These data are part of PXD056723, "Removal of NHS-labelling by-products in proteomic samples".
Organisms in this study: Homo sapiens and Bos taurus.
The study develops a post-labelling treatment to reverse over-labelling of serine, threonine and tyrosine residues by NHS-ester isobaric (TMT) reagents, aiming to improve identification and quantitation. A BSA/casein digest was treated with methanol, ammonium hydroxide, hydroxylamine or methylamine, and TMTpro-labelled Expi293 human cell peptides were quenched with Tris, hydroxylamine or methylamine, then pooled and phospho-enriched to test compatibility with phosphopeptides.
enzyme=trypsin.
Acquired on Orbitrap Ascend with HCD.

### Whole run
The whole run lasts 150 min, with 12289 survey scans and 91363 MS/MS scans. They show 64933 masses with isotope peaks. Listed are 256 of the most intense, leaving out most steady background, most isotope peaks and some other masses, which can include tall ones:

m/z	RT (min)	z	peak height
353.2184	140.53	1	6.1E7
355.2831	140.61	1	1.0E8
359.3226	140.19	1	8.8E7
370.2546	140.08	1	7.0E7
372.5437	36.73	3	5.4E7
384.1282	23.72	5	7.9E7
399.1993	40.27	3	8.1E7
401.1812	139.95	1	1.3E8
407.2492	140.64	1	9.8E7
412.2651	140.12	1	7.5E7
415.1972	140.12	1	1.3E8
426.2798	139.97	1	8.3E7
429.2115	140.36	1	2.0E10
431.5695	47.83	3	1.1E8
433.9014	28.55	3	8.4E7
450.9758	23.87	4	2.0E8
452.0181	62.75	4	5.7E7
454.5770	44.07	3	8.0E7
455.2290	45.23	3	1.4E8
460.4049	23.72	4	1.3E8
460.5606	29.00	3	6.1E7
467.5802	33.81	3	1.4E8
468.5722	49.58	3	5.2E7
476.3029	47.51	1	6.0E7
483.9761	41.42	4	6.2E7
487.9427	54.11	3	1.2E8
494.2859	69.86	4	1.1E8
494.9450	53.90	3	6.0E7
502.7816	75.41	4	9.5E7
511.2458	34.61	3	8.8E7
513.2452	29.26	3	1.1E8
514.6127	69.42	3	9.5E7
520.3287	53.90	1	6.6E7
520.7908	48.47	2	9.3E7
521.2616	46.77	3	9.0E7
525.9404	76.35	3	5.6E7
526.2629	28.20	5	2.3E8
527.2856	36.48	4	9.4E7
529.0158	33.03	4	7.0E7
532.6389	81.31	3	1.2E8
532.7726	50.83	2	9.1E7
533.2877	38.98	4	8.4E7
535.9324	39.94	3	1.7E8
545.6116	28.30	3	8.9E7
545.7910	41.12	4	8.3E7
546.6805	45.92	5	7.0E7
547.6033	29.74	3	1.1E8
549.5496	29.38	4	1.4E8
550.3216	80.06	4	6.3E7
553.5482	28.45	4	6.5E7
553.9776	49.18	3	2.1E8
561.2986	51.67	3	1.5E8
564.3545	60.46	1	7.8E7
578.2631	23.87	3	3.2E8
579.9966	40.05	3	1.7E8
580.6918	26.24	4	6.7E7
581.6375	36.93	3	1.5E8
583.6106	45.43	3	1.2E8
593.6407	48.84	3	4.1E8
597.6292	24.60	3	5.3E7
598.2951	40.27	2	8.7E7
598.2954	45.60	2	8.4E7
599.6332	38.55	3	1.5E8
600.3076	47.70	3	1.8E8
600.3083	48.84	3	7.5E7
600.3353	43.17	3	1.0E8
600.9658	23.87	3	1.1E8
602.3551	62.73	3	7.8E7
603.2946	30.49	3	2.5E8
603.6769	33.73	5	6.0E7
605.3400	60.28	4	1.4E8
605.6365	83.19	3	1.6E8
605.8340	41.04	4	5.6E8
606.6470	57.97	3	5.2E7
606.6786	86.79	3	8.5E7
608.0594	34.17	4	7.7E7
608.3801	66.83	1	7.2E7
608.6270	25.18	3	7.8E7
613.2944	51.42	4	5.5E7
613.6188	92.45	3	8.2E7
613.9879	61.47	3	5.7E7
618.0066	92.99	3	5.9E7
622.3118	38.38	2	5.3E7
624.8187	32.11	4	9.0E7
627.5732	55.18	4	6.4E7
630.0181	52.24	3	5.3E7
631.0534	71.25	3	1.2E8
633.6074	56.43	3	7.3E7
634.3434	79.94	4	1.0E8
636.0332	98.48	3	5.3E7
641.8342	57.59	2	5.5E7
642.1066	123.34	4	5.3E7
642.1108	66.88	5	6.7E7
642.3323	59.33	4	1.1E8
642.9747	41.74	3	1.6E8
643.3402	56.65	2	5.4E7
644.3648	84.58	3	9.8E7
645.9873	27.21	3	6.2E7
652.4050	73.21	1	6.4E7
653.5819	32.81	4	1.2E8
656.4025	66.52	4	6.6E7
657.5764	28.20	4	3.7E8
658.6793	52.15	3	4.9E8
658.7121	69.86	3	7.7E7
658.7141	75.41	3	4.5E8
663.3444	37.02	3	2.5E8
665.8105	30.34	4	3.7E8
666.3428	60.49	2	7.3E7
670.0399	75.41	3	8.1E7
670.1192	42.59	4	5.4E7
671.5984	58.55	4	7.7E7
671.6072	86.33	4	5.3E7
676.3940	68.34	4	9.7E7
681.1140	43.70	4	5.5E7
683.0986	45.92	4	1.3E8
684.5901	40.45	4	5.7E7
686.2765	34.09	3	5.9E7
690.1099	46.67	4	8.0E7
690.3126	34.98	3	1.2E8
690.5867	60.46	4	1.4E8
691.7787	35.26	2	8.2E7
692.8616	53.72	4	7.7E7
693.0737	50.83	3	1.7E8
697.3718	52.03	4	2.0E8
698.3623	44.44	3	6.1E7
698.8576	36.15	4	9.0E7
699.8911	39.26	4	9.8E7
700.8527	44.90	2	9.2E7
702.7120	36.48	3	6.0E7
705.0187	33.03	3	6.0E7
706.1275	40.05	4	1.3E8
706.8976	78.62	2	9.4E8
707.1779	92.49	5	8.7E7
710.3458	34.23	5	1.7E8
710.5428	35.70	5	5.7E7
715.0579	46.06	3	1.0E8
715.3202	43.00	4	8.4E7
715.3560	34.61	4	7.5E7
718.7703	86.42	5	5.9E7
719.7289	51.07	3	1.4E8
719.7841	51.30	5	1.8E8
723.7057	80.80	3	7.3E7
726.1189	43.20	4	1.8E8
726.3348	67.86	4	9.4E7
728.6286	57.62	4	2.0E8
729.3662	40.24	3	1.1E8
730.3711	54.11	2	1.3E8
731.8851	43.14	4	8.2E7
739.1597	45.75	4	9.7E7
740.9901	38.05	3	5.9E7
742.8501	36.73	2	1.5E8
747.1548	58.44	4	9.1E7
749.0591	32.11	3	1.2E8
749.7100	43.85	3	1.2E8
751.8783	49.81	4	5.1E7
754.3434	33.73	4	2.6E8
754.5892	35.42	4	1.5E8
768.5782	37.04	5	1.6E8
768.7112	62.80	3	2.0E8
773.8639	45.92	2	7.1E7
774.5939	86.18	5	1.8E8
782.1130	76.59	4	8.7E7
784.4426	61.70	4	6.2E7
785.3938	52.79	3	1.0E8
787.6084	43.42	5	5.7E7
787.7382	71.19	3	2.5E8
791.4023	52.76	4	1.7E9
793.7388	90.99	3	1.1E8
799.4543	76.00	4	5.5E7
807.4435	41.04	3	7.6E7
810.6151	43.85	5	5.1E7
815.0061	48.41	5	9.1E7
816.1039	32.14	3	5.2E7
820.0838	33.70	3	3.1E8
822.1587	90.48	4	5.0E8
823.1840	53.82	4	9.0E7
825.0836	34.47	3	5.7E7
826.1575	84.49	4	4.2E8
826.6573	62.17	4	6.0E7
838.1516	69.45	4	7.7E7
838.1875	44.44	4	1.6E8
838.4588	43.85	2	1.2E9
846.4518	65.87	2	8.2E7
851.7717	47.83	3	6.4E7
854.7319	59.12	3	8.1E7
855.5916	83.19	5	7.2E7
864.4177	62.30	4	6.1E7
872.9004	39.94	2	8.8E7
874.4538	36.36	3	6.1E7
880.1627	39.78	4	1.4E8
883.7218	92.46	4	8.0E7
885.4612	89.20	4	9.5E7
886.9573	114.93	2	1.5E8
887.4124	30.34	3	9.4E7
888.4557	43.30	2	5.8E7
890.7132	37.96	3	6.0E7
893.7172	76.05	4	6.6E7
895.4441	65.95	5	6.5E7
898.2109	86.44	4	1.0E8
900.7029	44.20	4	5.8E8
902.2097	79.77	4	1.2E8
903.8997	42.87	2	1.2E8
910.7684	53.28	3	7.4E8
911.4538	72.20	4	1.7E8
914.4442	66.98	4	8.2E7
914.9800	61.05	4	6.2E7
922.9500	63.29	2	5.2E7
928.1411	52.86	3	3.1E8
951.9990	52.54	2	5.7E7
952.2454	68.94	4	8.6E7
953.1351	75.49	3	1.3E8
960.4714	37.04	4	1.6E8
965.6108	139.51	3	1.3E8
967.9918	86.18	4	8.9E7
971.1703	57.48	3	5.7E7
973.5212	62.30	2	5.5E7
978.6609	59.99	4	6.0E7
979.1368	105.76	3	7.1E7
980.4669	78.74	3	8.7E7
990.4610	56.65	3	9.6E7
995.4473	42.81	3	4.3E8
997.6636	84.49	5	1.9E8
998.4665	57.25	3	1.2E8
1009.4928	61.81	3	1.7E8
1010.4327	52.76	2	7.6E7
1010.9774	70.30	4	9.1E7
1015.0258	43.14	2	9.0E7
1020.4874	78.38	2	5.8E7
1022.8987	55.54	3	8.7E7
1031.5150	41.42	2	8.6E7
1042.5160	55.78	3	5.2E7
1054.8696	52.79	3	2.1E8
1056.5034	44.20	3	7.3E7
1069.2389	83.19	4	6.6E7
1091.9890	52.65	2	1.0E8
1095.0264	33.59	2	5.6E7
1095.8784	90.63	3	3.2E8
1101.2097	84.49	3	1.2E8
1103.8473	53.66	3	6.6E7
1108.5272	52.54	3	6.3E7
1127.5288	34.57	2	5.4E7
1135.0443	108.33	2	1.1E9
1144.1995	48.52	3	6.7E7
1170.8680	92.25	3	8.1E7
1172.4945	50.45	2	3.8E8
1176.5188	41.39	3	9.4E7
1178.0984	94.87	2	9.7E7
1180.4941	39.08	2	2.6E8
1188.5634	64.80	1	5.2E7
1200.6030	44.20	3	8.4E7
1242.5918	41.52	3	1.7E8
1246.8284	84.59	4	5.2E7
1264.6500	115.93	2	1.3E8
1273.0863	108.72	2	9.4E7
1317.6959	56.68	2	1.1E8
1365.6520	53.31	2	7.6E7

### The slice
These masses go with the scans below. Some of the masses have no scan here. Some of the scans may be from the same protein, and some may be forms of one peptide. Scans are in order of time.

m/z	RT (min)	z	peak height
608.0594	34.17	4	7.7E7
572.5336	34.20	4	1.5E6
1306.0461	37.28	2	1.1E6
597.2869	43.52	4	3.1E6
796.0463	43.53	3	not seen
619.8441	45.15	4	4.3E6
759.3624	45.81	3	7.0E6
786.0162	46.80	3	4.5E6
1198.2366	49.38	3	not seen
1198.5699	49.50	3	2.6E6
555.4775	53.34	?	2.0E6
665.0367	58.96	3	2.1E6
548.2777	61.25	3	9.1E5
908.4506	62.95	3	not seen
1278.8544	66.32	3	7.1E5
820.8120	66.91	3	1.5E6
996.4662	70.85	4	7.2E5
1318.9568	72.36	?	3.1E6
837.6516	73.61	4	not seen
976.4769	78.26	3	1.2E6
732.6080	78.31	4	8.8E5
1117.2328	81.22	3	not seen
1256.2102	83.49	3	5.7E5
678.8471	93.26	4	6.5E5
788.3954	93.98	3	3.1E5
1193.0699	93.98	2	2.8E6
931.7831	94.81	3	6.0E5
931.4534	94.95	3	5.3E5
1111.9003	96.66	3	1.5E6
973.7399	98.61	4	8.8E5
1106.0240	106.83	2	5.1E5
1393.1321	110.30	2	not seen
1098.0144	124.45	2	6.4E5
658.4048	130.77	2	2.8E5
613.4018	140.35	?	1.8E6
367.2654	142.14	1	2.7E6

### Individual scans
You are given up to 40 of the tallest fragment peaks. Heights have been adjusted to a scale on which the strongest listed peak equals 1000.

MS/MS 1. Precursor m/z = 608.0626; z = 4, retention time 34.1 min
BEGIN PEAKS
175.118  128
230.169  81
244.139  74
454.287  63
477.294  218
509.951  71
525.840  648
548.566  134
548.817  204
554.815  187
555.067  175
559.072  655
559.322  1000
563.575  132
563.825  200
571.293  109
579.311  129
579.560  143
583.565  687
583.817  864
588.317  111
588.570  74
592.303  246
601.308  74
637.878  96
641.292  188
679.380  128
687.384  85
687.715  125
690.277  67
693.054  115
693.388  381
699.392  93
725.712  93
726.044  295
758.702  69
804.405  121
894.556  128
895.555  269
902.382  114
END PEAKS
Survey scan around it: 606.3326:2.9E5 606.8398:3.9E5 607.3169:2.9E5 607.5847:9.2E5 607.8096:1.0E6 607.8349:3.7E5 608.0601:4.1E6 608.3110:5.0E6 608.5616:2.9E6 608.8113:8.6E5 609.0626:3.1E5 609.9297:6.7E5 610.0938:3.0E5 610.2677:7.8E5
Interpreted peaks: 579.311 [y7++], 804.405 [y10++], 693.388 [b4]
Leading candidate: (+304.21)-SGMIEYWTGPPYEYK(+304.21) 0.25 or (+304.21)-MTQEQLQSEQEK(+304.21)GER 0.05 or other 0.70

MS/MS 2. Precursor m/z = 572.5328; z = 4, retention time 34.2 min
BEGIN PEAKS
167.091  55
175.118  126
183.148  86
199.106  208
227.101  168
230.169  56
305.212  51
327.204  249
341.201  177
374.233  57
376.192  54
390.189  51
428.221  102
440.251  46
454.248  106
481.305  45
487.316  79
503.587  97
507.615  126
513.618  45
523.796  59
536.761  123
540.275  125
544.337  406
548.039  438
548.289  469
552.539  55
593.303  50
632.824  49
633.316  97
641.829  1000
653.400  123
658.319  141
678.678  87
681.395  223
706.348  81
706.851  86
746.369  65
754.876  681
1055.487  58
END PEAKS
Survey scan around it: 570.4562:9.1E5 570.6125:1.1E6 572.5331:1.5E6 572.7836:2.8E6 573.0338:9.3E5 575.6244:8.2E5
Interpreted peaks: 175.118 [y1], 376.192 [y3], 658.319 [y6], 536.761 [y10++], 593.303 [y11++], 641.829 [y12++], 428.221 [y12+++], 706.348 [y13++], 754.876 [y14++], 503.587 [y14+++], 390.189 [b4++], 1055.487 [y10-NH3], 632.824 [y12-H2O++], 633.316 [y12-NH3++], 746.369 [y14-NH3++], 487.316 [b2-H3PO4], 544.337 [b3-H3PO4], 681.395 [b4-H3PO4], 341.201 [b4-H3PO4++], 454.248 [b6-H3PO4++], 548.039 [precursor-H3PO4++++], 199.106 [int. PE-CO], 227.101 [int. PE], 305.212 [intact tag], 548.289 [precursor-H3PO4++++ isotope], 706.851 [y13++ isotope]
Leading candidate: (+304.21)-S(+79.97)LGHPEPLSNGRPQGNSR 0.99

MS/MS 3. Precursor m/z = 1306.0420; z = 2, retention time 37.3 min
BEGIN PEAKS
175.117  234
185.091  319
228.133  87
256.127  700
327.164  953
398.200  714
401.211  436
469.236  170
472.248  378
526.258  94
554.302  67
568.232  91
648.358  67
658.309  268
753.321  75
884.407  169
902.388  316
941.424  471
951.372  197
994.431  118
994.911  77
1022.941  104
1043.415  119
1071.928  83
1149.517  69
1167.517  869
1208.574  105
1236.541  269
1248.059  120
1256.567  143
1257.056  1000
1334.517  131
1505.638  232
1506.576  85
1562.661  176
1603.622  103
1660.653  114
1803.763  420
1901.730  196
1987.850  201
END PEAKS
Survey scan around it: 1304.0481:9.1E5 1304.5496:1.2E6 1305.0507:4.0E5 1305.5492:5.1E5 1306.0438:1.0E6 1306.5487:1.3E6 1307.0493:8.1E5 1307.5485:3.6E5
Interpreted peaks: 175.117 [y1], 401.211 [y3], 472.248 [y4], 658.309 [y6], 884.407 [y8], 941.424 [y9], 1167.517 [y11], 1334.517 [y12], 1506.576 [y14], 1603.622 [y15], 1901.730 [y19], 951.372 [y19++], 1043.415 [y21++], 1071.928 [y22++], 185.091 [b2], 256.127 [b3], 327.164 [b4], 398.200 [b5], 469.236 [b6], 526.258 [b7], 1149.517 [y11-H2O], 1236.541 [y12-H3PO4], 1505.638 [y15-H3PO4], 753.321 [y15-H3PO4++], 1562.661 [y16-H3PO4], 1803.763 [y19-H3PO4], 902.388 [y19-H3PO4++], 1987.850 [y21-H3PO4], 994.431 [y21-H3PO4++], 1022.941 [y22-H3PO4++], 228.133 [a3], 1257.056 [precursor-H3PO4++]
Leading candidate: (+42.01)-AAAAAAGPSPGSGPGDS(+79.97)PEGPEGEAPER 0.99

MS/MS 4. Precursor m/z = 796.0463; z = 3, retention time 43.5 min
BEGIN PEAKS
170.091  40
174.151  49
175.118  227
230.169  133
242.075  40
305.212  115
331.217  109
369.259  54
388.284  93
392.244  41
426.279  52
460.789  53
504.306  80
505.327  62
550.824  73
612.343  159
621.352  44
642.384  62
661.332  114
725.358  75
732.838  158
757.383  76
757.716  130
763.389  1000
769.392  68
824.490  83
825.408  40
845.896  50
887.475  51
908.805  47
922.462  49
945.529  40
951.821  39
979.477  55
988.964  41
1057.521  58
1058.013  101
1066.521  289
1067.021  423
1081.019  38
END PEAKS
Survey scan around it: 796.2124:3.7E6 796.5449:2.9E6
Interpreted peaks: 175.118 [y1], 331.217 [y2], 732.838 [y12++], 392.244 [b1], 505.327 [b2], 642.384 [b3], 922.462 [b5], 824.490 [b5-H3PO4], 979.477 [b15-H3PO4++], 1057.521 [b16-H3PO4++], 763.389 [precursor-H3PO4+++], 305.212 [intact tag]
Leading candidate: (+304.21)-SLHLS(+79.97)PQEQSASYQDRR 0.90

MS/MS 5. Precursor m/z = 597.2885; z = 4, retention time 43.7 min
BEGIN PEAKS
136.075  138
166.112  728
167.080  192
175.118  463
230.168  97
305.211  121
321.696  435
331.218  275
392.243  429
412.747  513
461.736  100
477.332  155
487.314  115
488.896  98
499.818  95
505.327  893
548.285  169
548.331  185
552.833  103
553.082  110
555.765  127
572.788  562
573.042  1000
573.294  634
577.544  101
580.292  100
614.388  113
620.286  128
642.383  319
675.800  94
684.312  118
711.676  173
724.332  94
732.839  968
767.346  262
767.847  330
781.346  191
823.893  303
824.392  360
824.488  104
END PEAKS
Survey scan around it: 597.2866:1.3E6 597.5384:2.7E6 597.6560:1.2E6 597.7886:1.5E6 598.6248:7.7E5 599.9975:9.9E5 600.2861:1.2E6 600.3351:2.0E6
The same neutral mass as scan 4, at another charge and at about the same time. Shared peaks include scan 4's b1, b2, b3, y1, y2 and y12++.
Interpreted peaks: 175.118 [y1], 331.218 [y2], 166.112 [y2++], 824.392 [y6], 555.765 [y9++], 620.286 [y10++], 684.312 [y11++], 732.839 [y12++], 488.896 [y12+++], 392.243 [b1], 505.327 [b2], 642.383 [b3], 321.696 [b3++], 461.736 [b5++], 675.800 [y11-NH3++], 724.332 [y12-NH3++], 767.346 [y13-H3PO4++], 823.893 [y14-H3PO4++], 487.314 [b2-H2O], 824.488 [b5-H3PO4], 412.747 [b5-H3PO4++], 477.332 [a2], 614.388 [a3], 572.788 [precursor-H3PO4++++], 136.075 [imm(Y)], 305.211 [intact tag], 573.042 [precursor-H3PO4++++ isotope], 573.294 [precursor-H3PO4++++ 2nd isotope], 767.847 [y13-H3PO4++ isotope]
Leading candidate: (+304.21)-SLHLS(+79.97)PQEQSASYQDRR 0.99

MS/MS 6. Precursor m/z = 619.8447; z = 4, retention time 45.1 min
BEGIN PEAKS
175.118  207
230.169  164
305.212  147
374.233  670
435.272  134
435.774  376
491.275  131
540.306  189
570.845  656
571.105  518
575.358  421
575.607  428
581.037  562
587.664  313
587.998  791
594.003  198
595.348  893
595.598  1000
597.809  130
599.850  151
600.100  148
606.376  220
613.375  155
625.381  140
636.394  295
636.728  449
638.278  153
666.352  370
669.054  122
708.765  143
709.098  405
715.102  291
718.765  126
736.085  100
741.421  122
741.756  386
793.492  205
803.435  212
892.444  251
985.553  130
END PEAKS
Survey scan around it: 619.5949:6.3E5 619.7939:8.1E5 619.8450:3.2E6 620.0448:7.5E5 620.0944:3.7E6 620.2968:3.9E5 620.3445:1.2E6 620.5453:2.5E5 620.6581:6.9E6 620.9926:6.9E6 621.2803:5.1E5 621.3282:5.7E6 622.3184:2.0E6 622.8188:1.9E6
Interpreted peaks: 175.118 [y1], 606.376 [y8++], 581.037 [y10+++], 669.054 [y12+++], 638.278 [b3-H3PO4], 595.348 [precursor-H3PO4++++], 305.212 [intact tag], 595.598 [precursor-H3PO4++++ isotope]
Leading candidate: (+304.21)-S(+79.97)PS(+79.97)PK(+304.21)PTK(+304.21)VHIGR 0.90

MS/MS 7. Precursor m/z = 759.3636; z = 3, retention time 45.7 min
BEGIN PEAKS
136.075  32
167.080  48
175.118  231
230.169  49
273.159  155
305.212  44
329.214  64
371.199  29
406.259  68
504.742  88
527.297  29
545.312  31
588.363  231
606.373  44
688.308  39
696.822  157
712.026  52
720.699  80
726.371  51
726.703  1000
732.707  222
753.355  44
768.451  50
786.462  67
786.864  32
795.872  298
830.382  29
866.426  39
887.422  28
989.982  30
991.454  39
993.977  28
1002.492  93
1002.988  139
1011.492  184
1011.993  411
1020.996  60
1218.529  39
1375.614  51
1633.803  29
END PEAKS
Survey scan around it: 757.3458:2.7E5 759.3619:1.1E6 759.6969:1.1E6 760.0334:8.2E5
Interpreted peaks: 175.118 [y1], 545.312 [y4], 273.159 [y4++], 504.742 [y8++], 696.822 [y12++], 795.872 [y14++], 406.259 [b1], 993.977 [b15++], 527.297 [y4-H2O], 991.454 [y8-NH3], 1375.614 [y12-NH3], 688.308 [y12-NH3++], 786.864 [y14-H2O++], 830.382 [y15-H3PO4++], 588.363 [b3-H3PO4], 786.462 [b5-H3PO4], 866.426 [b5-H2O], 1633.803 [b13-H3PO4], 1002.492 [b16-H3PO4++], 726.703 [precursor-H3PO4+++], 753.355 [precursor-H2O+++], 371.199 [int. DVR], 136.075 [imm(Y)], 305.212 [intact tag], 1002.988 [b16-H3PO4++ isotope]
Leading candidate: (+304.21)-TLS(+79.97)PTPSAEGYQDVRDR 0.50 or (+304.21)-TLSPT(+79.97)PSAEGYQDVRDR 0.45

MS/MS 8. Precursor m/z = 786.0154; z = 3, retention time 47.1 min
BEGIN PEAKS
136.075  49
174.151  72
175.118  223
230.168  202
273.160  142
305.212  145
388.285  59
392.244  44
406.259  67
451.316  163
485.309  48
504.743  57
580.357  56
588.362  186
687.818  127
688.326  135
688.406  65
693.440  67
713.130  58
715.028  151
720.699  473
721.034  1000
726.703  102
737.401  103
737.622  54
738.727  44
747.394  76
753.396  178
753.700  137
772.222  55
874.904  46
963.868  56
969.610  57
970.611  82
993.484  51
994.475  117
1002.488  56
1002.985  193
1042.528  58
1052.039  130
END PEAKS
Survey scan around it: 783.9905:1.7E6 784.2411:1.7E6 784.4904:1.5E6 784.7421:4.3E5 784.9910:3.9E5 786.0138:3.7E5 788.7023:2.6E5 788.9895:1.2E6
Interpreted peaks: 175.118 [y1], 273.160 [y4++], 504.743 [y8++], 406.259 [b1], 687.818 [y12-H3PO4++], 588.362 [b3-H3PO4], 136.075 [imm(Y)], 305.212 [intact tag], 688.326 [y12-H3PO4++ isotope]
Leading candidate: (+304.21)-TLS(+79.97)PTPS(+79.97)AEGYQDVRDR 0.65 or (+304.21)-TLS(+79.97)PT(+79.97)PSAEGYQDVRDR 0.10 or (+304.21)-TLSPT(+79.97)PS(+79.97)AEGYQDVRDR 0.10 or other 0.15

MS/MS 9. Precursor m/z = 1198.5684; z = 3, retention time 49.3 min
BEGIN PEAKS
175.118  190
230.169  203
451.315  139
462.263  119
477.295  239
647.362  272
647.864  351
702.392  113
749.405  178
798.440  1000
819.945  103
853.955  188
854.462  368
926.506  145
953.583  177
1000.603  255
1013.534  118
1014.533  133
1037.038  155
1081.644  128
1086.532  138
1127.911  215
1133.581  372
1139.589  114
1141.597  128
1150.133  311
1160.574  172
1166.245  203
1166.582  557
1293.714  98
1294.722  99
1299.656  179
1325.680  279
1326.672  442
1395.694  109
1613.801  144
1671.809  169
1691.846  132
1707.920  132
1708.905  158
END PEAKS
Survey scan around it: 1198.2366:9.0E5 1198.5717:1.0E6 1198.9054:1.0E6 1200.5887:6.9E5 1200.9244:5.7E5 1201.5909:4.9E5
Interpreted peaks: 175.118 [y1], 462.263 [y4], 798.440 [y8], 926.506 [y9], 1013.534 [y10], 1141.597 [y11], 1325.680 [y13], 953.583 [b3], 477.295 [b3++], 1081.644 [b4], 1293.714 [b6], 647.362 [b6++], 853.955 [b11-H3PO4++], 647.864 [b6++ isotope], 854.462 [b11-H3PO4++ isotope], 1014.533 [y10 isotope], 1294.722 [b6 isotope]
Leading candidate: (+304.21)-TK(+304.21)DQPDGSSLS(+79.97)PAQS(+79.97)PSQSQPPAASSLR isolated at M+1 0.50 or (+304.21)-TK(+304.21)DQPDGS(+79.97)SLSPAQS(+79.97)PSQSQPPAASSLR isolated at M+1 0.20 or (+304.21)-TK(+304.21)DQPDGSS(+79.97)LSPAQS(+79.97)PSQSQPPAASSLR isolated at M+1 0.15 or other 0.15

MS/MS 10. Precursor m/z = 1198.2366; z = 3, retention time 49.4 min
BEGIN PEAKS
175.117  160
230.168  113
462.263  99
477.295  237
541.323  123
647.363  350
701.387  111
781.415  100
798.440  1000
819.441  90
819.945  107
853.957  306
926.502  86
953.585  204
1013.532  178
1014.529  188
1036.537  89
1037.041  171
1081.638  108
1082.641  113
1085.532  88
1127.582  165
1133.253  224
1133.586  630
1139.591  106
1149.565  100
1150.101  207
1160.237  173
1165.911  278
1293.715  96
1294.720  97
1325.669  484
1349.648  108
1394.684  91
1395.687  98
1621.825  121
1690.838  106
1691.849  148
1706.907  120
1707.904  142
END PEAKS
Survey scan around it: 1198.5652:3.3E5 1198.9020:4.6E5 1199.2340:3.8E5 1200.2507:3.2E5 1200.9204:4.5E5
Interpreted peaks: 175.117 [y1], 462.263 [y4], 701.387 [y7], 798.440 [y8], 926.502 [y9], 1013.532 [y10], 1325.669 [y13], 953.585 [b3], 477.295 [b3++], 1081.638 [b4], 541.323 [b4++], 1293.715 [b6], 647.363 [b6++], 819.441 [b10++], 781.415 [y8-NH3], 1394.684 [y14-H3PO4], 1690.838 [y17-H3PO4], 1706.907 [b11-H3PO4], 853.957 [b11-H3PO4++], 1085.532 [b15-H3PO4++], 819.945 [b10++ isotope], 1014.529 [y10 isotope], 1082.641 [b4 isotope], 1294.720 [b6 isotope], 1395.687 [y14-H3PO4 isotope], 1691.849 [y17-H3PO4 isotope], 1707.904 [b11-H3PO4 isotope]
Leading candidate: (+304.21)-TK(+304.21)DQPDGSSLS(+79.97)PAQS(+79.97)PSQSQPPAASSLR 0.80 or other 0.20

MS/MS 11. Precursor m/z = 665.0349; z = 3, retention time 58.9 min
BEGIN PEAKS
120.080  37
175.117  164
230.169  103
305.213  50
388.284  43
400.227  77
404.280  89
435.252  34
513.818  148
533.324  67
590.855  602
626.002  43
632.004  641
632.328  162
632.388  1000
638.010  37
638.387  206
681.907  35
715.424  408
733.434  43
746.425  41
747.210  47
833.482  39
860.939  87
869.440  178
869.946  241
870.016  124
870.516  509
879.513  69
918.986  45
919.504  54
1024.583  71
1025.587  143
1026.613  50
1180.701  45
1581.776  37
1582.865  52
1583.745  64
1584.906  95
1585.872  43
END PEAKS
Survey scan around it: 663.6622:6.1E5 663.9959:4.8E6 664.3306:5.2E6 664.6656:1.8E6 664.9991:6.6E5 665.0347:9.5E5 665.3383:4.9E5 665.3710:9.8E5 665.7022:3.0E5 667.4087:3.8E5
Interpreted peaks: 175.117 [y1], 400.227 [y4], 513.818 [y7++], 1180.701 [y9], 590.855 [y9++], 404.280 [b1], 533.324 [b2], 681.907 [y11-H3PO4++], 746.425 [y12-H3PO4++], 715.424 [b4-H3PO4], 305.213 [intact tag]
Leading candidate: (+304.21)-VELS(+79.97)PGPPK(+304.21)PAGR 0.99

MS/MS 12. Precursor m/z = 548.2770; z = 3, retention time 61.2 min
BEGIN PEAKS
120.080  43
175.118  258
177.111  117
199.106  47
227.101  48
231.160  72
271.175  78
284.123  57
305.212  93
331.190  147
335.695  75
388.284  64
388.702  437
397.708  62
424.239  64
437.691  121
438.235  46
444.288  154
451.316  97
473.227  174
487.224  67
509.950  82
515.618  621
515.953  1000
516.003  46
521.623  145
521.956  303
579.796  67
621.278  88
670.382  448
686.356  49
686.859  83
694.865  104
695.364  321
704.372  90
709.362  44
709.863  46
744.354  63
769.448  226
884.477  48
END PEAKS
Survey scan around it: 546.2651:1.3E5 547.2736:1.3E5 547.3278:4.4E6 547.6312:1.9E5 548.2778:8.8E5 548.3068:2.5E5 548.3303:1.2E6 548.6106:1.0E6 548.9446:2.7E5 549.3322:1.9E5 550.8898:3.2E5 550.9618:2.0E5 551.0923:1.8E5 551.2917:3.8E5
Interpreted peaks: 175.118 [y1], 444.288 [y4], 670.382 [y6], 335.695 [y6++], 769.448 [y7], 884.477 [y8], 231.160 [b1++], 437.691 [b4++], 487.224 [b5++], 271.175 [y2-NH3], 331.190 [b3-H3PO4++], 388.702 [b4-H3PO4++], 438.235 [b5-H3PO4++], 579.796 [b8-H3PO4++], 515.618 [precursor-H3PO4+++], 199.106 [int. PE-CO], 227.101 [int. PE], 284.123 [int. PEG], 305.212 [intact tag], 515.953 [precursor-H3PO4+++ isotope]
Leading candidate: (+304.21)-RMS(+79.97)DVPEGVIR 0.99

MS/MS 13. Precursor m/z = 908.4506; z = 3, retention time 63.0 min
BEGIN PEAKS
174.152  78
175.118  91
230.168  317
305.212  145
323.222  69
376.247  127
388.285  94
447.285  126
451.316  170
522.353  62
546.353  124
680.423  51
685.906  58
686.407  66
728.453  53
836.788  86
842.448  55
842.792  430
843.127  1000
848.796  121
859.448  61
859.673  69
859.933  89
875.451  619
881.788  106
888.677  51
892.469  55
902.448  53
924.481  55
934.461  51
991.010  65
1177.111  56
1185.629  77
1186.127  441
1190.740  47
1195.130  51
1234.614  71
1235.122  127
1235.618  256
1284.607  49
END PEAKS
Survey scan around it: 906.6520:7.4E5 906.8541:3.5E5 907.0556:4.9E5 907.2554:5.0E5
Interpreted peaks: -
Leading candidate: unidentified

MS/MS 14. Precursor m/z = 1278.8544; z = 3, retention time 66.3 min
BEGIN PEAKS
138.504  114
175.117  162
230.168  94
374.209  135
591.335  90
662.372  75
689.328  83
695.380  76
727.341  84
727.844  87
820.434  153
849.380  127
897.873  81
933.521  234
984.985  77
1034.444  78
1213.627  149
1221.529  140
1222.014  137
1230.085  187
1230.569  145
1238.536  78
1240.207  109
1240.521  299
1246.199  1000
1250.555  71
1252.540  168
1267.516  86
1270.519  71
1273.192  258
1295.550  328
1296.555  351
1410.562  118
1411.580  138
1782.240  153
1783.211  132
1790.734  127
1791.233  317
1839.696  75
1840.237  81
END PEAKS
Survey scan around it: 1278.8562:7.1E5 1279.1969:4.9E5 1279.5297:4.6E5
Interpreted peaks: 175.117 [y1], 374.209 [y3], 689.328 [y5], 1034.444 [y8], 1238.536 [y10], 1295.550 [y11], 1410.562 [y12], 897.873 [b12++], 1270.519 [b19++], 1221.529 [y10-NH3], 727.341 [b10-H3PO4++], 1246.199 [precursor-H3PO4+++], 1273.192 [precursor-NH3+++], 727.844 [b10-H3PO4++ isotope], 1296.555 [y11 isotope]
Leading candidate: (+304.21)-YNAESTERES(+79.97)QDTVAEN(+0.98)DDGGFSEEWEAQR 0.25 or (+304.21)-YNAESTERES(+79.97)Q(+0.98)DTVAENDDGGFSEEWEAQR 0.20 or (+304.21)-YNAESTERES(+79.97)QDTVAENDDGGFSEEWEAQR isolated at M+1 0.10 or (+304.21)-YN(+0.98)AESTERES(+79.97)QDTVAENDDGGFSEEWEAQR 0.10 or other 0.35

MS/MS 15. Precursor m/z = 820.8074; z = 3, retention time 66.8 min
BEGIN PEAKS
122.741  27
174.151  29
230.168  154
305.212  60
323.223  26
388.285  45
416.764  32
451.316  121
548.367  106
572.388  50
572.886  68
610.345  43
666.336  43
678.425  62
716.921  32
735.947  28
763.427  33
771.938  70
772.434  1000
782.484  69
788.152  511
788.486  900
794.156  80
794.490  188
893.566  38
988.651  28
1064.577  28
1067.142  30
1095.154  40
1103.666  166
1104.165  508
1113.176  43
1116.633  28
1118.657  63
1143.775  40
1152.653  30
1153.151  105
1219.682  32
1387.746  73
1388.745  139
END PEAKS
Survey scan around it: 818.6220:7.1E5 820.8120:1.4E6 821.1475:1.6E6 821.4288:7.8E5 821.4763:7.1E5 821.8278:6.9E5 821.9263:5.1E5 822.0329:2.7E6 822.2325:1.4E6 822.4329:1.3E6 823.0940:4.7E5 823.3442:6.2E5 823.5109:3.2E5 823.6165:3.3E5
Interpreted peaks: 451.316 [y1], 1143.775 [y4], 572.388 [y4++], 678.425 [y6++], 893.566 [b3-H3PO4], 1219.682 [b6-H3PO4], 610.345 [b6-H3PO4++], 788.152 [precursor-H3PO4+++], 305.212 [intact tag], 572.886 [y4++ isotope], 788.486 [precursor-H3PO4+++ isotope]
Leading candidate: (+304.21)-SK(+304.21)S(+79.97)NPDFLK(+304.21)K(+304.21) 0.50 or (+304.21)-S(+79.97)K(+304.21)SNPDFLK(+304.21)K(+304.21) 0.35

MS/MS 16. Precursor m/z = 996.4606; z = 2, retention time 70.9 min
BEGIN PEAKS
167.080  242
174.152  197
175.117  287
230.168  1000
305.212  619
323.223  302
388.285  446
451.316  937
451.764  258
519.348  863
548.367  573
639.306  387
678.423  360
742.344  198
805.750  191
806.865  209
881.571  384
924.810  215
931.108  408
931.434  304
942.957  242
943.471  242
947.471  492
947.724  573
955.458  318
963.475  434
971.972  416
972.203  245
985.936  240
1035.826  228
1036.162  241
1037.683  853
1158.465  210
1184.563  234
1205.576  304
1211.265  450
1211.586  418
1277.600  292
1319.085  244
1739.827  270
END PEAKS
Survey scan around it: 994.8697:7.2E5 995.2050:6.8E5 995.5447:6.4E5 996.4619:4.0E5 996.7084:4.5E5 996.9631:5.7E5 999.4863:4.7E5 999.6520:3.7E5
Interpreted peaks: -
Leading candidate: no confident match

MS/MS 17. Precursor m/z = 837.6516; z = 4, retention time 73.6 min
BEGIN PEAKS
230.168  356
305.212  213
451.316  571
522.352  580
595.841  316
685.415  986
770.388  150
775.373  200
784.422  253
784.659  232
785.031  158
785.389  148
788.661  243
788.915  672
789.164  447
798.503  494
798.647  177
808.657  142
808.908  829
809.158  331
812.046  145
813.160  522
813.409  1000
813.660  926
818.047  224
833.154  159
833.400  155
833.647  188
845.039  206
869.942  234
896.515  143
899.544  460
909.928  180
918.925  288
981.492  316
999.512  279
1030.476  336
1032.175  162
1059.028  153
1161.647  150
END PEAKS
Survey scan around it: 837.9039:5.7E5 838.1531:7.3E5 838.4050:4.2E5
Interpreted peaks: 451.316 [y1], 522.352 [y2], 685.415 [y3], 798.503 [y4], 899.544 [y5], 595.841 [y8++], 918.925 [b14++], 869.942 [b14-H3PO4++], 909.928 [b14-H2O++], 1030.476 [b17-H3PO4++], 813.160 [precursor-H3PO4++++], 833.154 [precursor-H2O++++], 833.400 [precursor-NH3++++], 305.212 [intact tag], 813.409 [precursor-H3PO4++++ isotope], 813.660 [precursor-H3PO4++++ 2nd isotope], 833.647 [precursor-NH3++++ isotope]
Leading candidate: (+304.21)-TSS(+79.97)ESIYSRPGSSIPGS(+79.97)PGHTIYAK(+304.21) 0.25 or (+304.21)-TS(+79.97)SESIYSRPGSSIPGS(+79.97)PGHTIYAK(+304.21) 0.25 or (+304.21)-TSSES(+79.97)IYSRPGSSIPGS(+79.97)PGHTIYAK(+304.21) 0.15 or other 0.35

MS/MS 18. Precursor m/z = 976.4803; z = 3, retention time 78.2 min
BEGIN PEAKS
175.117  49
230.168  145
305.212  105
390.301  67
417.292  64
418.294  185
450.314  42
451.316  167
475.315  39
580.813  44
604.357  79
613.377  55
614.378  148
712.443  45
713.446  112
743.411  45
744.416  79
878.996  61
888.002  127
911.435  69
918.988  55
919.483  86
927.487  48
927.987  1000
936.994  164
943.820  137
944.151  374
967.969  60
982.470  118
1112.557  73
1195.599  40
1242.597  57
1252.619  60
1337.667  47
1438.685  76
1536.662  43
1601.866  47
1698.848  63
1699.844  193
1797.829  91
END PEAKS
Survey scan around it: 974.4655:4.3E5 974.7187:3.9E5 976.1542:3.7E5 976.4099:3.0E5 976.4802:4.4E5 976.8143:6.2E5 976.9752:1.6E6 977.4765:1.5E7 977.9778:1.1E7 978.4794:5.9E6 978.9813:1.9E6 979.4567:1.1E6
Interpreted peaks: 175.117 [y1], 911.435 [b5], 982.470 [b6], 580.813 [y11-H3PO4++], 743.411 [y14-H3PO4++], 943.820 [precursor-H3PO4+++], 305.212 [intact tag], 944.151 [precursor-H3PO4+++ isotope]
Leading candidate: (+304.21)-DFTNEAPPAPLPDASAS(+79.97)PLSPHRR 0.30 or (+304.21)-DFTNEAPPAPLPDASASPLS(+79.97)PHRR 0.20 or (+304.21)-DFTNEAPPAPLPDAS(+79.97)ASPLSPHRR 0.10 or other 0.40

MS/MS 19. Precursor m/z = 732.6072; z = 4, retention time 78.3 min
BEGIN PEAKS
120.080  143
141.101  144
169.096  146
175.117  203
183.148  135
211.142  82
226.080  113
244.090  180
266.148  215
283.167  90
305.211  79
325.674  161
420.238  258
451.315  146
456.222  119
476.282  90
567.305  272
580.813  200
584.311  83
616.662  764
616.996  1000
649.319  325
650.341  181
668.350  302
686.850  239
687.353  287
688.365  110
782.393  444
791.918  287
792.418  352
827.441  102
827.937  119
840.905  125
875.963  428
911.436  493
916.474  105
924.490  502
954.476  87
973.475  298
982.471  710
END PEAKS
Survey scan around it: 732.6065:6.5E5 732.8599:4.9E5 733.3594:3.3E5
Interpreted peaks: 175.117 [y1], 283.167 [y4++], 840.905 [y15++], 973.475 [y18++], 649.319 [y18+++], 420.238 [b1], 567.305 [b2], 668.350 [b3], 782.393 [b4], 911.436 [b5], 982.471 [b6], 580.813 [y11-H3PO4++], 686.850 [y13-H3PO4++], 791.918 [y15-H3PO4++], 827.441 [y16-H3PO4++], 875.963 [y17-H3PO4++], 924.490 [y18-H3PO4++], 650.341 [b3-H2O], 954.476 [a6], 141.101 [int. AP-CO], 169.096 [int. AP], 183.148 [int. PL-CO], 211.142 [int. PL], 226.080 [int. NE-H2O], 244.090 [int. NE], 266.148 [int. APP], 476.282 [int. PPAPL], 120.080 [imm(F)], 305.211 [intact tag], 687.353 [y13-H3PO4++ isotope], 792.418 [y15-H3PO4++ isotope], 827.937 [y16-H3PO4++ isotope]
Leading candidate: (+304.21)-DFTNEAPPAPLPDASASPLS(+79.97)PHRR 0.40 or (+304.21)-DFTNEAPPAPLPDASAS(+79.97)PLSPHRR 0.40 or (+304.21)-DFTNEAPPAPLPDAS(+79.97)ASPLSPHRR 0.20

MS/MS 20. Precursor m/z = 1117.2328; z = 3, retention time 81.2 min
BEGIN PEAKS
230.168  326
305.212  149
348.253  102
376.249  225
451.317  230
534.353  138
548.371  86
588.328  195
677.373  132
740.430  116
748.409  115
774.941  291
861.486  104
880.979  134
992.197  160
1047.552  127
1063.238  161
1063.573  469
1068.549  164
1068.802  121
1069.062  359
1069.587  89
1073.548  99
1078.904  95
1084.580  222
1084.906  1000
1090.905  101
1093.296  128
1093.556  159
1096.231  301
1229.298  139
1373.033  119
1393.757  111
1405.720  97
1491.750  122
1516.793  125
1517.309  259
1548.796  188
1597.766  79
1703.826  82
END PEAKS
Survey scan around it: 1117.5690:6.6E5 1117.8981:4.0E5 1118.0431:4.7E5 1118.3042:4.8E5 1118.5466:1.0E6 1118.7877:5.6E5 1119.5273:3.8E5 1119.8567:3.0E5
Interpreted peaks: 451.317 [y1], 1491.750 [y11], 1703.826 [y13], 376.249 [b1], 677.373 [b4], 748.409 [b5], 861.486 [b6], 1047.552 [b8], 740.430 [b9++], 534.353 [y2-CH4SO], 774.941 [b10-H3PO4++], 880.979 [b12-H3PO4++], 348.253 [a1], 1084.580 [precursor-H3PO4+++], 305.212 [intact tag]
Leading candidate: (+304.21)-AATEALGEK(+304.21)S(+79.97)PDSATVSGYDIM(+15.99)K(+304.21) 0.90

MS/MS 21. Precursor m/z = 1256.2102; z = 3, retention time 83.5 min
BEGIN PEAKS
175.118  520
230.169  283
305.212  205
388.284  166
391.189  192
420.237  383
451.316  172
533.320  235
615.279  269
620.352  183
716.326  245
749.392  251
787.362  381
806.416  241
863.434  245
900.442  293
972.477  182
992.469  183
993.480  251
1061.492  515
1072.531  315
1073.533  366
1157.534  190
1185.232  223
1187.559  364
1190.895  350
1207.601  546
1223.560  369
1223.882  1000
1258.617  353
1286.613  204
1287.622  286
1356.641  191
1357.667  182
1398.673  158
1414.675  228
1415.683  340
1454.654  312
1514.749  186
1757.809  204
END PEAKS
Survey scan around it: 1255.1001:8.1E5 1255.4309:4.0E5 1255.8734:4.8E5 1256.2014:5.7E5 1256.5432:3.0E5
Interpreted peaks: -
Leading candidate: no peptide assigned

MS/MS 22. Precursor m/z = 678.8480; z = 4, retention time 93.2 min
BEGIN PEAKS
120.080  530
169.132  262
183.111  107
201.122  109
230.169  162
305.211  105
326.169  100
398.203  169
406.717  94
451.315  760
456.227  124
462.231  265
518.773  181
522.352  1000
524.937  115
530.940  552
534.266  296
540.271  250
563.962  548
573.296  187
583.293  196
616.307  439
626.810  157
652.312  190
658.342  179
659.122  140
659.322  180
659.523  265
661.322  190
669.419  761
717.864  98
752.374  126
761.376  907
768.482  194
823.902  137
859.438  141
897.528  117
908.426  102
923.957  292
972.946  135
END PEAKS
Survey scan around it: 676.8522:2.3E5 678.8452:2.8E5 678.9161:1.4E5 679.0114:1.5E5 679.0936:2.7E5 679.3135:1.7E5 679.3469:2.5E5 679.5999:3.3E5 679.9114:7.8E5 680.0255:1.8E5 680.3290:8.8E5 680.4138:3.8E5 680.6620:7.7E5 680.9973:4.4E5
Interpreted peaks: 451.315 [y1], 522.352 [y2], 669.419 [y3], 768.482 [y4], 897.528 [y5], 658.342 [b3], 398.203 [b4++], 462.231 [b5++], 518.773 [b6++], 583.293 [b7++], 626.810 [b8++], 908.426 [b13++], 972.946 [b14++], 661.322 [b9-H3PO4++], 717.864 [b10-H3PO4++], 761.376 [b11-H3PO4++], 859.438 [b13-H3PO4++], 923.957 [b14-H3PO4++], 183.111 [int. LS-H2O], 201.122 [int. LS], 326.169 [int. PVE], 120.080 [imm(F)], 305.211 [intact tag]
Leading candidate: (+304.21)-THDHQLESS(+79.97)LSPVEVFAK(+304.21) 0.75 or (+304.21)-THDHQLESSLS(+79.97)PVEVFAK(+304.21) 0.10 or (+304.21)-THDHQLES(+79.97)SLSPVEVFAK(+304.21) 0.10

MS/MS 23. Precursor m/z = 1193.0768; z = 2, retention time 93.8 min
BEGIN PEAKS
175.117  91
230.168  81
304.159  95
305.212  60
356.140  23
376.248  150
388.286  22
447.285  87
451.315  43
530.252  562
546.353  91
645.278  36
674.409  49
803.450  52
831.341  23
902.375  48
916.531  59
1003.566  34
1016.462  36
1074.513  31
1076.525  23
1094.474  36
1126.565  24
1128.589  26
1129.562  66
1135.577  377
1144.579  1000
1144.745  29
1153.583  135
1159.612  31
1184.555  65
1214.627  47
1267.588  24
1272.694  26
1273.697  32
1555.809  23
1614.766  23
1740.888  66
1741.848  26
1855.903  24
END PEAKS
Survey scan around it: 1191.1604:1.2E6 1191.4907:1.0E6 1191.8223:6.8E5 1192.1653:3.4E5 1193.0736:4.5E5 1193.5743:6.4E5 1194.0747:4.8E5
Interpreted peaks: 175.117 [y1], 304.159 [y2], 530.252 [y4], 645.278 [y5], 831.341 [y7], 902.375 [y8], 376.248 [b1], 447.285 [b2], 546.353 [b3], 674.409 [b4], 803.450 [b5], 916.531 [b6], 1003.566 [b7], 1159.612 [b9-H3PO4], 1272.694 [b10-H3PO4], 1184.555 [precursor-NH3++], 356.140 [int. PEE], 305.212 [intact tag], 1273.697 [b10-H3PO4 isotope]
Leading candidate: (+304.21)-AAVQELSS(+79.97)SILAGEDPEER 0.50 or (+304.21)-AAVQELSSS(+79.97)ILAGEDPEER 0.45

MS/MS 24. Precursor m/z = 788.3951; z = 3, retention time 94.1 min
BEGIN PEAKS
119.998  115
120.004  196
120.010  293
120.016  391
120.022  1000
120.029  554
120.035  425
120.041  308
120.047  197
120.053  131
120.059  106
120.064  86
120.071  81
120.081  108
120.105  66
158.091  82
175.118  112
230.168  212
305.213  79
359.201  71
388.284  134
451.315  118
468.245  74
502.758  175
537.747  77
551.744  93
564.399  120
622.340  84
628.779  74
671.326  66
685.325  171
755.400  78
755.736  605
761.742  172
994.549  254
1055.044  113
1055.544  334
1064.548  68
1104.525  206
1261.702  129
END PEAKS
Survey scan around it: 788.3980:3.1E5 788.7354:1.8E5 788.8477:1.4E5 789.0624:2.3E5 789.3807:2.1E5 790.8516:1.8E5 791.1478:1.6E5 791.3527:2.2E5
Interpreted peaks: 451.315 [y1], 564.399 [y2], 994.549 [y6], 1261.702 [y9], 468.245 [b5++], 551.744 [b6++], 628.779 [b8++], 685.325 [b9++], 502.758 [b6-H3PO4++], 755.736 [precursor-H3PO4+++], 305.213 [intact tag]
Leading candidate: (+304.21)-MEVDRS(+79.97)PGLPMSDLK(+304.21) 0.90

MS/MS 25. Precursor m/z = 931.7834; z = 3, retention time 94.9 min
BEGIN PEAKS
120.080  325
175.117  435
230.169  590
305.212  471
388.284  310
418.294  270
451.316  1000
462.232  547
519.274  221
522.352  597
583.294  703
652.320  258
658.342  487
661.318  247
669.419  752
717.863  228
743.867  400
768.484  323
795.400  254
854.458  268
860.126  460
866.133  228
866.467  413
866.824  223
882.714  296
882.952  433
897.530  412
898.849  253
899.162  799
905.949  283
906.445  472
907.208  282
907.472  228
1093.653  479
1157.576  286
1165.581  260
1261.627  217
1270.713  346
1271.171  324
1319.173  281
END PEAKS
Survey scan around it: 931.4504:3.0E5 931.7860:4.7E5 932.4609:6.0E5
Interpreted peaks: 451.316 [y1], 522.352 [y2], 669.419 [y3], 768.484 [y4], 897.530 [y5], 1093.653 [y7], 658.342 [b3], 795.400 [b4], 462.232 [b5++], 1165.581 [b7], 583.294 [b7++], 661.318 [b9-H3PO4++], 717.863 [b10-H3PO4++], 120.080 [imm(F)], 305.212 [intact tag]
Leading candidate: (+304.21)-THDHQLESS(+79.97)LS(+79.97)PVEVFAK(+304.21) isolated at M+1 0.75 or (+304.21)-THDHQLES(+79.97)SLS(+79.97)PVEVFAK(+304.21) isolated at M+1 0.20

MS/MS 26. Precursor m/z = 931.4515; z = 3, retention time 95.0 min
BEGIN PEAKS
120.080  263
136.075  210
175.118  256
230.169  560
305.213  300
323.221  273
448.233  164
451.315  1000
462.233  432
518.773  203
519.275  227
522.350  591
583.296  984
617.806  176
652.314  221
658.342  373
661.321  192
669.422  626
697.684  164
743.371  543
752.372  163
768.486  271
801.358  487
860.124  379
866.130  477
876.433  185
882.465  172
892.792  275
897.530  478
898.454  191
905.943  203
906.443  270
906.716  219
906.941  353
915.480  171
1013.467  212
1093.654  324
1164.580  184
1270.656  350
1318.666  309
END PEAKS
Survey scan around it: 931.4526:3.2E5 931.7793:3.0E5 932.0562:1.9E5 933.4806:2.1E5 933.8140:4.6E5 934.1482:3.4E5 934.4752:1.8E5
Interpreted peaks: 451.315 [y1], 522.350 [y2], 669.422 [y3], 768.486 [y4], 897.530 [y5], 1093.654 [y7], 658.342 [b3], 462.233 [b5++], 518.773 [b6++], 583.296 [b7++], 906.443 [b5-NH3], 617.806 [b8-H3PO4++], 661.321 [b9-H3PO4++], 801.358 [b11-H3PO4++], 1013.467 [b15-H3PO4++], 120.080 [imm(F)], 305.213 [intact tag], 519.275 [b6++ isotope]
Leading candidate: (+304.21)-THDHQLES(+79.97)SLS(+79.97)PVEVFAK(+304.21) 0.90 or (+304.21)-THDHQLESS(+79.97)LS(+79.97)PVEVFAK(+304.21) 0.10

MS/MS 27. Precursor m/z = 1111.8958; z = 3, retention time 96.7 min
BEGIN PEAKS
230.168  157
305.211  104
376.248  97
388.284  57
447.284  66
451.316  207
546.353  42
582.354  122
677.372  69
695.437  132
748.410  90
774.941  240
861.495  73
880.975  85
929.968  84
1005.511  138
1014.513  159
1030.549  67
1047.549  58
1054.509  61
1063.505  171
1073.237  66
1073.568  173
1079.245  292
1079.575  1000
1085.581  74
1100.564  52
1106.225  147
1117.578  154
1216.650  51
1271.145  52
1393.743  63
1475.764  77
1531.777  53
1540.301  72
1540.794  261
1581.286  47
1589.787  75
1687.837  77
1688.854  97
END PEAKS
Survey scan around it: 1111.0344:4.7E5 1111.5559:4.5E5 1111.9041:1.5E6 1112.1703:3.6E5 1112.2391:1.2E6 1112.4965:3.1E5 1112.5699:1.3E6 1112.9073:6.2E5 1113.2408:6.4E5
Compared with scan 20, this peptide measures about 16.01 Da lighter. Shared peaks include that scan's b1, b4, b5, b6, b8 and y1. Shifted by that mass: scan 20's y11 to 1475.764, y13 to 1687.837.
Interpreted peaks: 451.316 [y1], 582.354 [y2], 695.437 [y3], 1030.549 [y6], 1117.578 [y7], 1216.650 [y8], 1475.764 [y11], 1687.837 [y13], 376.248 [b1], 447.284 [b2], 677.372 [b4], 748.410 [b5], 861.495 [b6], 1047.549 [b8], 929.968 [b12++], 774.941 [b10-H3PO4++], 880.975 [b12-H3PO4++], 1271.145 [b20-H3PO4++], 1079.245 [precursor-H3PO4+++], 1106.225 [precursor-NH3+++], 305.211 [intact tag], 1079.575 [precursor-H3PO4+++ isotope], 1688.854 [y13 isotope]
Leading candidate: (+304.21)-AATEALGEK(+304.21)S(+79.97)PDSATVSGYDIMK(+304.21) 0.99

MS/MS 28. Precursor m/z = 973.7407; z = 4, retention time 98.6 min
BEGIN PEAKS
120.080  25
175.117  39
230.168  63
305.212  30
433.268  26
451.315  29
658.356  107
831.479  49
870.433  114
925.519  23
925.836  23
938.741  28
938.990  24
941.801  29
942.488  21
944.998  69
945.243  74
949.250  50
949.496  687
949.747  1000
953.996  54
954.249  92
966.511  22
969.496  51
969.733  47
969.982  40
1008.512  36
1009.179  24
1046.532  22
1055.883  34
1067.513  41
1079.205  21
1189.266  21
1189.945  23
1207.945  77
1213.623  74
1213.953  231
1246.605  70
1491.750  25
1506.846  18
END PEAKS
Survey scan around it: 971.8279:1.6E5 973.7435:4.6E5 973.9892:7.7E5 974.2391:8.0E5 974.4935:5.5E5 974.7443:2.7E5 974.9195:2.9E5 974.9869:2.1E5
Interpreted peaks: 175.117 [y1], 658.356 [y7], 870.433 [y9], 969.496 [y10], 831.479 [y13++], 433.268 [b1], 949.250 [precursor-H3PO4++++], 120.080 [imm(F)], 305.212 [intact tag]
Leading candidate: (+304.21)-QQSTSSDRVSQT(+79.97)PESLDFLK(+304.21)VPDQGAAGVR 0.15 or (+304.21)-QQS(+79.97)TSSDRVSQTPESLDFLK(+304.21)VPDQGAAGVR 0.10 or (+304.21)-QQSTSSDRVS(+79.97)QTPESLDFLK(+304.21)VPDQGAAGVR 0.10 or (+304.21)-QQSTSSDRVSQTPES(+79.97)LDFLK(+304.21)VPDQGAAGVR 0.10 or other 0.55

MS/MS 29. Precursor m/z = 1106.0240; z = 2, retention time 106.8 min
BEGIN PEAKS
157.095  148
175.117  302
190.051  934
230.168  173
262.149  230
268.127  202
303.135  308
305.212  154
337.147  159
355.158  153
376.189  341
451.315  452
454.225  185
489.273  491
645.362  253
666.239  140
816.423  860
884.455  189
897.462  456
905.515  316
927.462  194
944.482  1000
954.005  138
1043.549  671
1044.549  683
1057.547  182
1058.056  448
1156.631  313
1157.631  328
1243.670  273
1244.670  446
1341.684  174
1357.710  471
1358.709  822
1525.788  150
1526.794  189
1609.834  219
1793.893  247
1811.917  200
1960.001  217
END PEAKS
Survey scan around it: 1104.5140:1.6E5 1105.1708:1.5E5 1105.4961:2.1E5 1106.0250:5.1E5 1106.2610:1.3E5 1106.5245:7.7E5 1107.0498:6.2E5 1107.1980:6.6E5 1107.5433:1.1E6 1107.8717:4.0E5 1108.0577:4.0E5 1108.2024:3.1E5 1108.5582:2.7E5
Interpreted peaks: 175.117 [y1], 262.149 [y2], 376.189 [y3], 489.273 [y4], 645.362 [y6], 816.423 [y8], 944.482 [y9], 1043.549 [y10], 1156.631 [y11], 1243.670 [y12], 1357.710 [y13], 190.051 [b1], 303.135 [b2], 927.462 [y9-NH3], 1525.788 [y15-H3PO4], 157.095 [int. GV], 666.239 [int. PSTS(+79.97)VN], 1044.549 [y10 isotope], 1157.631 [y11 isotope], 1526.794 [y15-H3PO4 isotope]
Leading candidate: (+42.01)-M(+15.99)LPSTS(+79.97)VNSLVQGNGVLNSR 0.80 or (+42.01)-M(+15.99)LPS(+79.97)TSVNSLVQGNGVLNSR 0.15 or (+42.01)-M(+15.99)LPST(+79.97)SVNSLVQGNGVLNSR 0.05

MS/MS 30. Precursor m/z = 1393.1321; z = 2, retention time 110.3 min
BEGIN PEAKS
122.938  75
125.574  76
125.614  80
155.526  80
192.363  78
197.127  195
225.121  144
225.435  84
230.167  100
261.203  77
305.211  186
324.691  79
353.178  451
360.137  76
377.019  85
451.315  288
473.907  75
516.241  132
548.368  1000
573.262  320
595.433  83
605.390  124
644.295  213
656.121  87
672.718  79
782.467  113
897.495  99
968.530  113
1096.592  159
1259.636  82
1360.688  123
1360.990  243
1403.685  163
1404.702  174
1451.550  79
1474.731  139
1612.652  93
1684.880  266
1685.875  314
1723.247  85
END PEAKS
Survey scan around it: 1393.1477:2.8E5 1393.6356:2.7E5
Interpreted peaks: 451.315 [y1], 548.368 [y2], 782.467 [y4], 897.495 [y5], 968.530 [y6], 1096.592 [y8], 1259.636 [y9], 1403.685 [y11], 1474.731 [y12], 1684.880 [y14], 225.121 [b2-H3PO4], 353.178 [b3-H3PO4], 516.241 [b4-H3PO4], 573.262 [b5-H3PO4], 644.295 [b6-H3PO4], 360.137 [int. EET], 305.211 [intact tag], 1685.875 [y14 isotope]
Leading candidate: (+42.01)-S(+79.97)LQYGAEETPLAGSYGAADSFPK(+304.21) 0.99

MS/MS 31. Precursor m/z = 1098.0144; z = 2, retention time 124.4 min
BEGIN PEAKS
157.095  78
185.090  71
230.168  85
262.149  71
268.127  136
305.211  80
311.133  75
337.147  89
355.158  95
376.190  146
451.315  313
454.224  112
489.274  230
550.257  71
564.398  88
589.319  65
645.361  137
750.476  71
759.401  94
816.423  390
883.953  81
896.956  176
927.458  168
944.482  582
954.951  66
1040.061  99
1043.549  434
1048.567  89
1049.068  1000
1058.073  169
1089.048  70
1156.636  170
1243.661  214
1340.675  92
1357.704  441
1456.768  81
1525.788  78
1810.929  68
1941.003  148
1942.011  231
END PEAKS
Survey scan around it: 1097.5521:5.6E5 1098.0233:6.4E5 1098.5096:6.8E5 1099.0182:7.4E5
Interpreted peaks: 262.149 [y2], 376.190 [y3], 489.274 [y4], 645.361 [y6], 759.401 [y7], 816.423 [y8], 944.482 [y9], 1043.549 [y10], 1156.636 [y11], 1243.661 [y12], 1357.704 [y13], 1456.768 [y14], 954.951 [y18++], 927.458 [y9-NH3], 1340.675 [y13-NH3], 1525.788 [y15-H3PO4], 1810.929 [y18-H3PO4], 157.095 [int. GV], 185.090 [int. PS]
Leading candidate: (+42.01)-MLPSTS(+79.97)VNSLVQGNGVLNSR 0.60 or (+42.01)-MLPS(+79.97)TSVNSLVQGNGVLNSR 0.25 or (+42.01)-MLPST(+79.97)SVNSLVQGNGVLNSR 0.10

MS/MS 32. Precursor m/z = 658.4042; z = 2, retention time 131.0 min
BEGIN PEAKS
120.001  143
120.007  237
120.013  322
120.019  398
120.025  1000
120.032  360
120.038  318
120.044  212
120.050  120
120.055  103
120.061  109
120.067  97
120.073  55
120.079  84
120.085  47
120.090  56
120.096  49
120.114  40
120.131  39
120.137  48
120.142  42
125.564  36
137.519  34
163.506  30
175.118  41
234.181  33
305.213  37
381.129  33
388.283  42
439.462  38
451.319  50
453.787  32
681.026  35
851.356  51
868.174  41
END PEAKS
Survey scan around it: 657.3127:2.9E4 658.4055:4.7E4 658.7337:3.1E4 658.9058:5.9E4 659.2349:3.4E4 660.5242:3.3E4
Interpreted peaks: -
Leading candidate: none found

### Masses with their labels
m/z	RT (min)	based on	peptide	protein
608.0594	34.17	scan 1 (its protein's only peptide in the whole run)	(+304.21)-SGMIEYWTGPPYEYK(+304.21) (only a guess)	PPWD1, if the peptide is right (rests on one peptide)
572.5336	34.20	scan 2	(+304.21)-S(+79.97)LGHPEPLSNGRPQGNSR	PSEN1
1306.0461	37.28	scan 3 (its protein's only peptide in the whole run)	(+42.01)-AAAAAAGPSPGSGPGDS(+79.97)PEGPEGEAPER	VPS51 (rests on one peptide)
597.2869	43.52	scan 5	(+304.21)-SLHLS(+79.97)PQEQSASYQDRR	DSN1
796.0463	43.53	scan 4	(+304.21)-SLHLS(+79.97)PQEQSASYQDRR	DSN1
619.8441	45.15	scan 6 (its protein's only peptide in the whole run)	(+304.21)-S(+79.97)PS(+79.97)PK(+304.21)PTK(+304.21)VHIGR	RNPS1 (rests on one peptide)
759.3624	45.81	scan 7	(+304.21)-TLS(+79.97)PTPSAEGYQDVRDR (site uncertain)	ABLIM1
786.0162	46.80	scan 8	(+304.21)-TLS(+79.97)PTPS(+79.97)AEGYQDVRDR (site uncertain)	ABLIM1
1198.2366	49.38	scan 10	(+304.21)-TK(+304.21)DQPDGSSLS(+79.97)PAQS(+79.97)PSQSQPPAASSLR (uncertain)	MPRIP, if the peptide is right
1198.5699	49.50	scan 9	(+304.21)-TK(+304.21)DQPDGSSLS(+79.97)PAQS(+79.97)PSQSQPPAASSLR isolated at M+1 (site uncertain)	MPRIP
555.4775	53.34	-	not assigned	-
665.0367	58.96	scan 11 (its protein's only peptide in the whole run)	(+304.21)-VELS(+79.97)PGPPK(+304.21)PAGR	RPUSD2 (rests on one peptide)
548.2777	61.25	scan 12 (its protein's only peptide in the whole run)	(+304.21)-RMS(+79.97)DVPEGVIR	ARHGAP28 (rests on one peptide)
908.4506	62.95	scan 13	not assigned	-
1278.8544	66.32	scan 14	(+304.21)-YNAESTERES(+79.97)QDTVAEN(+0.98)DDGGFSEEWEAQR (only a guess)	PSEN1, if the peptide is right
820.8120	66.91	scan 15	(+304.21)-SK(+304.21)S(+79.97)NPDFLK(+304.21)K(+304.21) (site uncertain)	MPRIP
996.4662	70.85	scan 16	not assigned	-
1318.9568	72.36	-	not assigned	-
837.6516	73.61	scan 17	(+304.21)-TSS(+79.97)ESIYSRPGSSIPGS(+79.97)PGHTIYAK(+304.21) (only a guess)	ABLIM1, if the peptide is right
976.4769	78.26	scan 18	(+304.21)-DFTNEAPPAPLPDASAS(+79.97)PLSPHRR (only a guess)	MPRIP, if the peptide is right
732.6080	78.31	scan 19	(+304.21)-DFTNEAPPAPLPDASASPLS(+79.97)PHRR (site uncertain)	MPRIP
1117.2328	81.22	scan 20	(+304.21)-AATEALGEK(+304.21)S(+79.97)PDSATVSGYDIM(+15.99)K(+304.21)	MPRIP
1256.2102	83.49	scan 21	not assigned	-
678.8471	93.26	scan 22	(+304.21)-THDHQLESS(+79.97)LSPVEVFAK(+304.21) (site uncertain)	DSN1
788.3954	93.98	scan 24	(+304.21)-MEVDRS(+79.97)PGLPMSDLK(+304.21)	MPRIP
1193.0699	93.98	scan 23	(+304.21)-AAVQELSS(+79.97)SILAGEDPEER (site uncertain)	PSEN1
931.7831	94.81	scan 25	(+304.21)-THDHQLESS(+79.97)LS(+79.97)PVEVFAK(+304.21) isolated at M+1 (site uncertain)	DSN1
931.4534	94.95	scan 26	(+304.21)-THDHQLES(+79.97)SLS(+79.97)PVEVFAK(+304.21) (site uncertain)	DSN1
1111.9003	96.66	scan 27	(+304.21)-AATEALGEK(+304.21)S(+79.97)PDSATVSGYDIMK(+304.21)	MPRIP
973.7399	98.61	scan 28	(+304.21)-QQSTSSDRVSQT(+79.97)PESLDFLK(+304.21)VPDQGAAGVR (only a guess)	MYO1E, if the peptide is right
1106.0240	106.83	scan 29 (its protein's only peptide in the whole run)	(+42.01)-M(+15.99)LPSTS(+79.97)VNSLVQGNGVLNSR (site uncertain)	UNC50 (rests on one peptide)
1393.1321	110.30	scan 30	(+42.01)-S(+79.97)LQYGAEETPLAGSYGAADSFPK(+304.21)	RRAGC
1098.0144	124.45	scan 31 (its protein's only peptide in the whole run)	(+42.01)-MLPSTS(+79.97)VNSLVQGNGVLNSR (site uncertain)	UNC50 (rests on one peptide)
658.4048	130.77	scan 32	not assigned	-
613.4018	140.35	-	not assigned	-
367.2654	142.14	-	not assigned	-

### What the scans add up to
- Scans 2 and 23: 2 peptides of Presenilin-1 (PSEN1, P49768). These scans cover residues 43-60 and 359-377 of its 467 residues. Scan 14 may belong here too.
- Scans 4, 5, 22, 25 and 26: 2 peptides of Kinetochore-associated protein DSN1 homolog (DSN1, Q9H410). These scans cover residues 20-37 and 77-93 of its 356 residues.
- Scans 9, 15, 19, 20, 24 and 27: 5 peptides of Myosin phosphatase Rho-interacting protein (MPRIP, Q6WCQ1). These scans cover residues 210-237, 346-369, 614-628 and 968-1000 of its 1025 residues. Scans 10 and 18 may belong here too.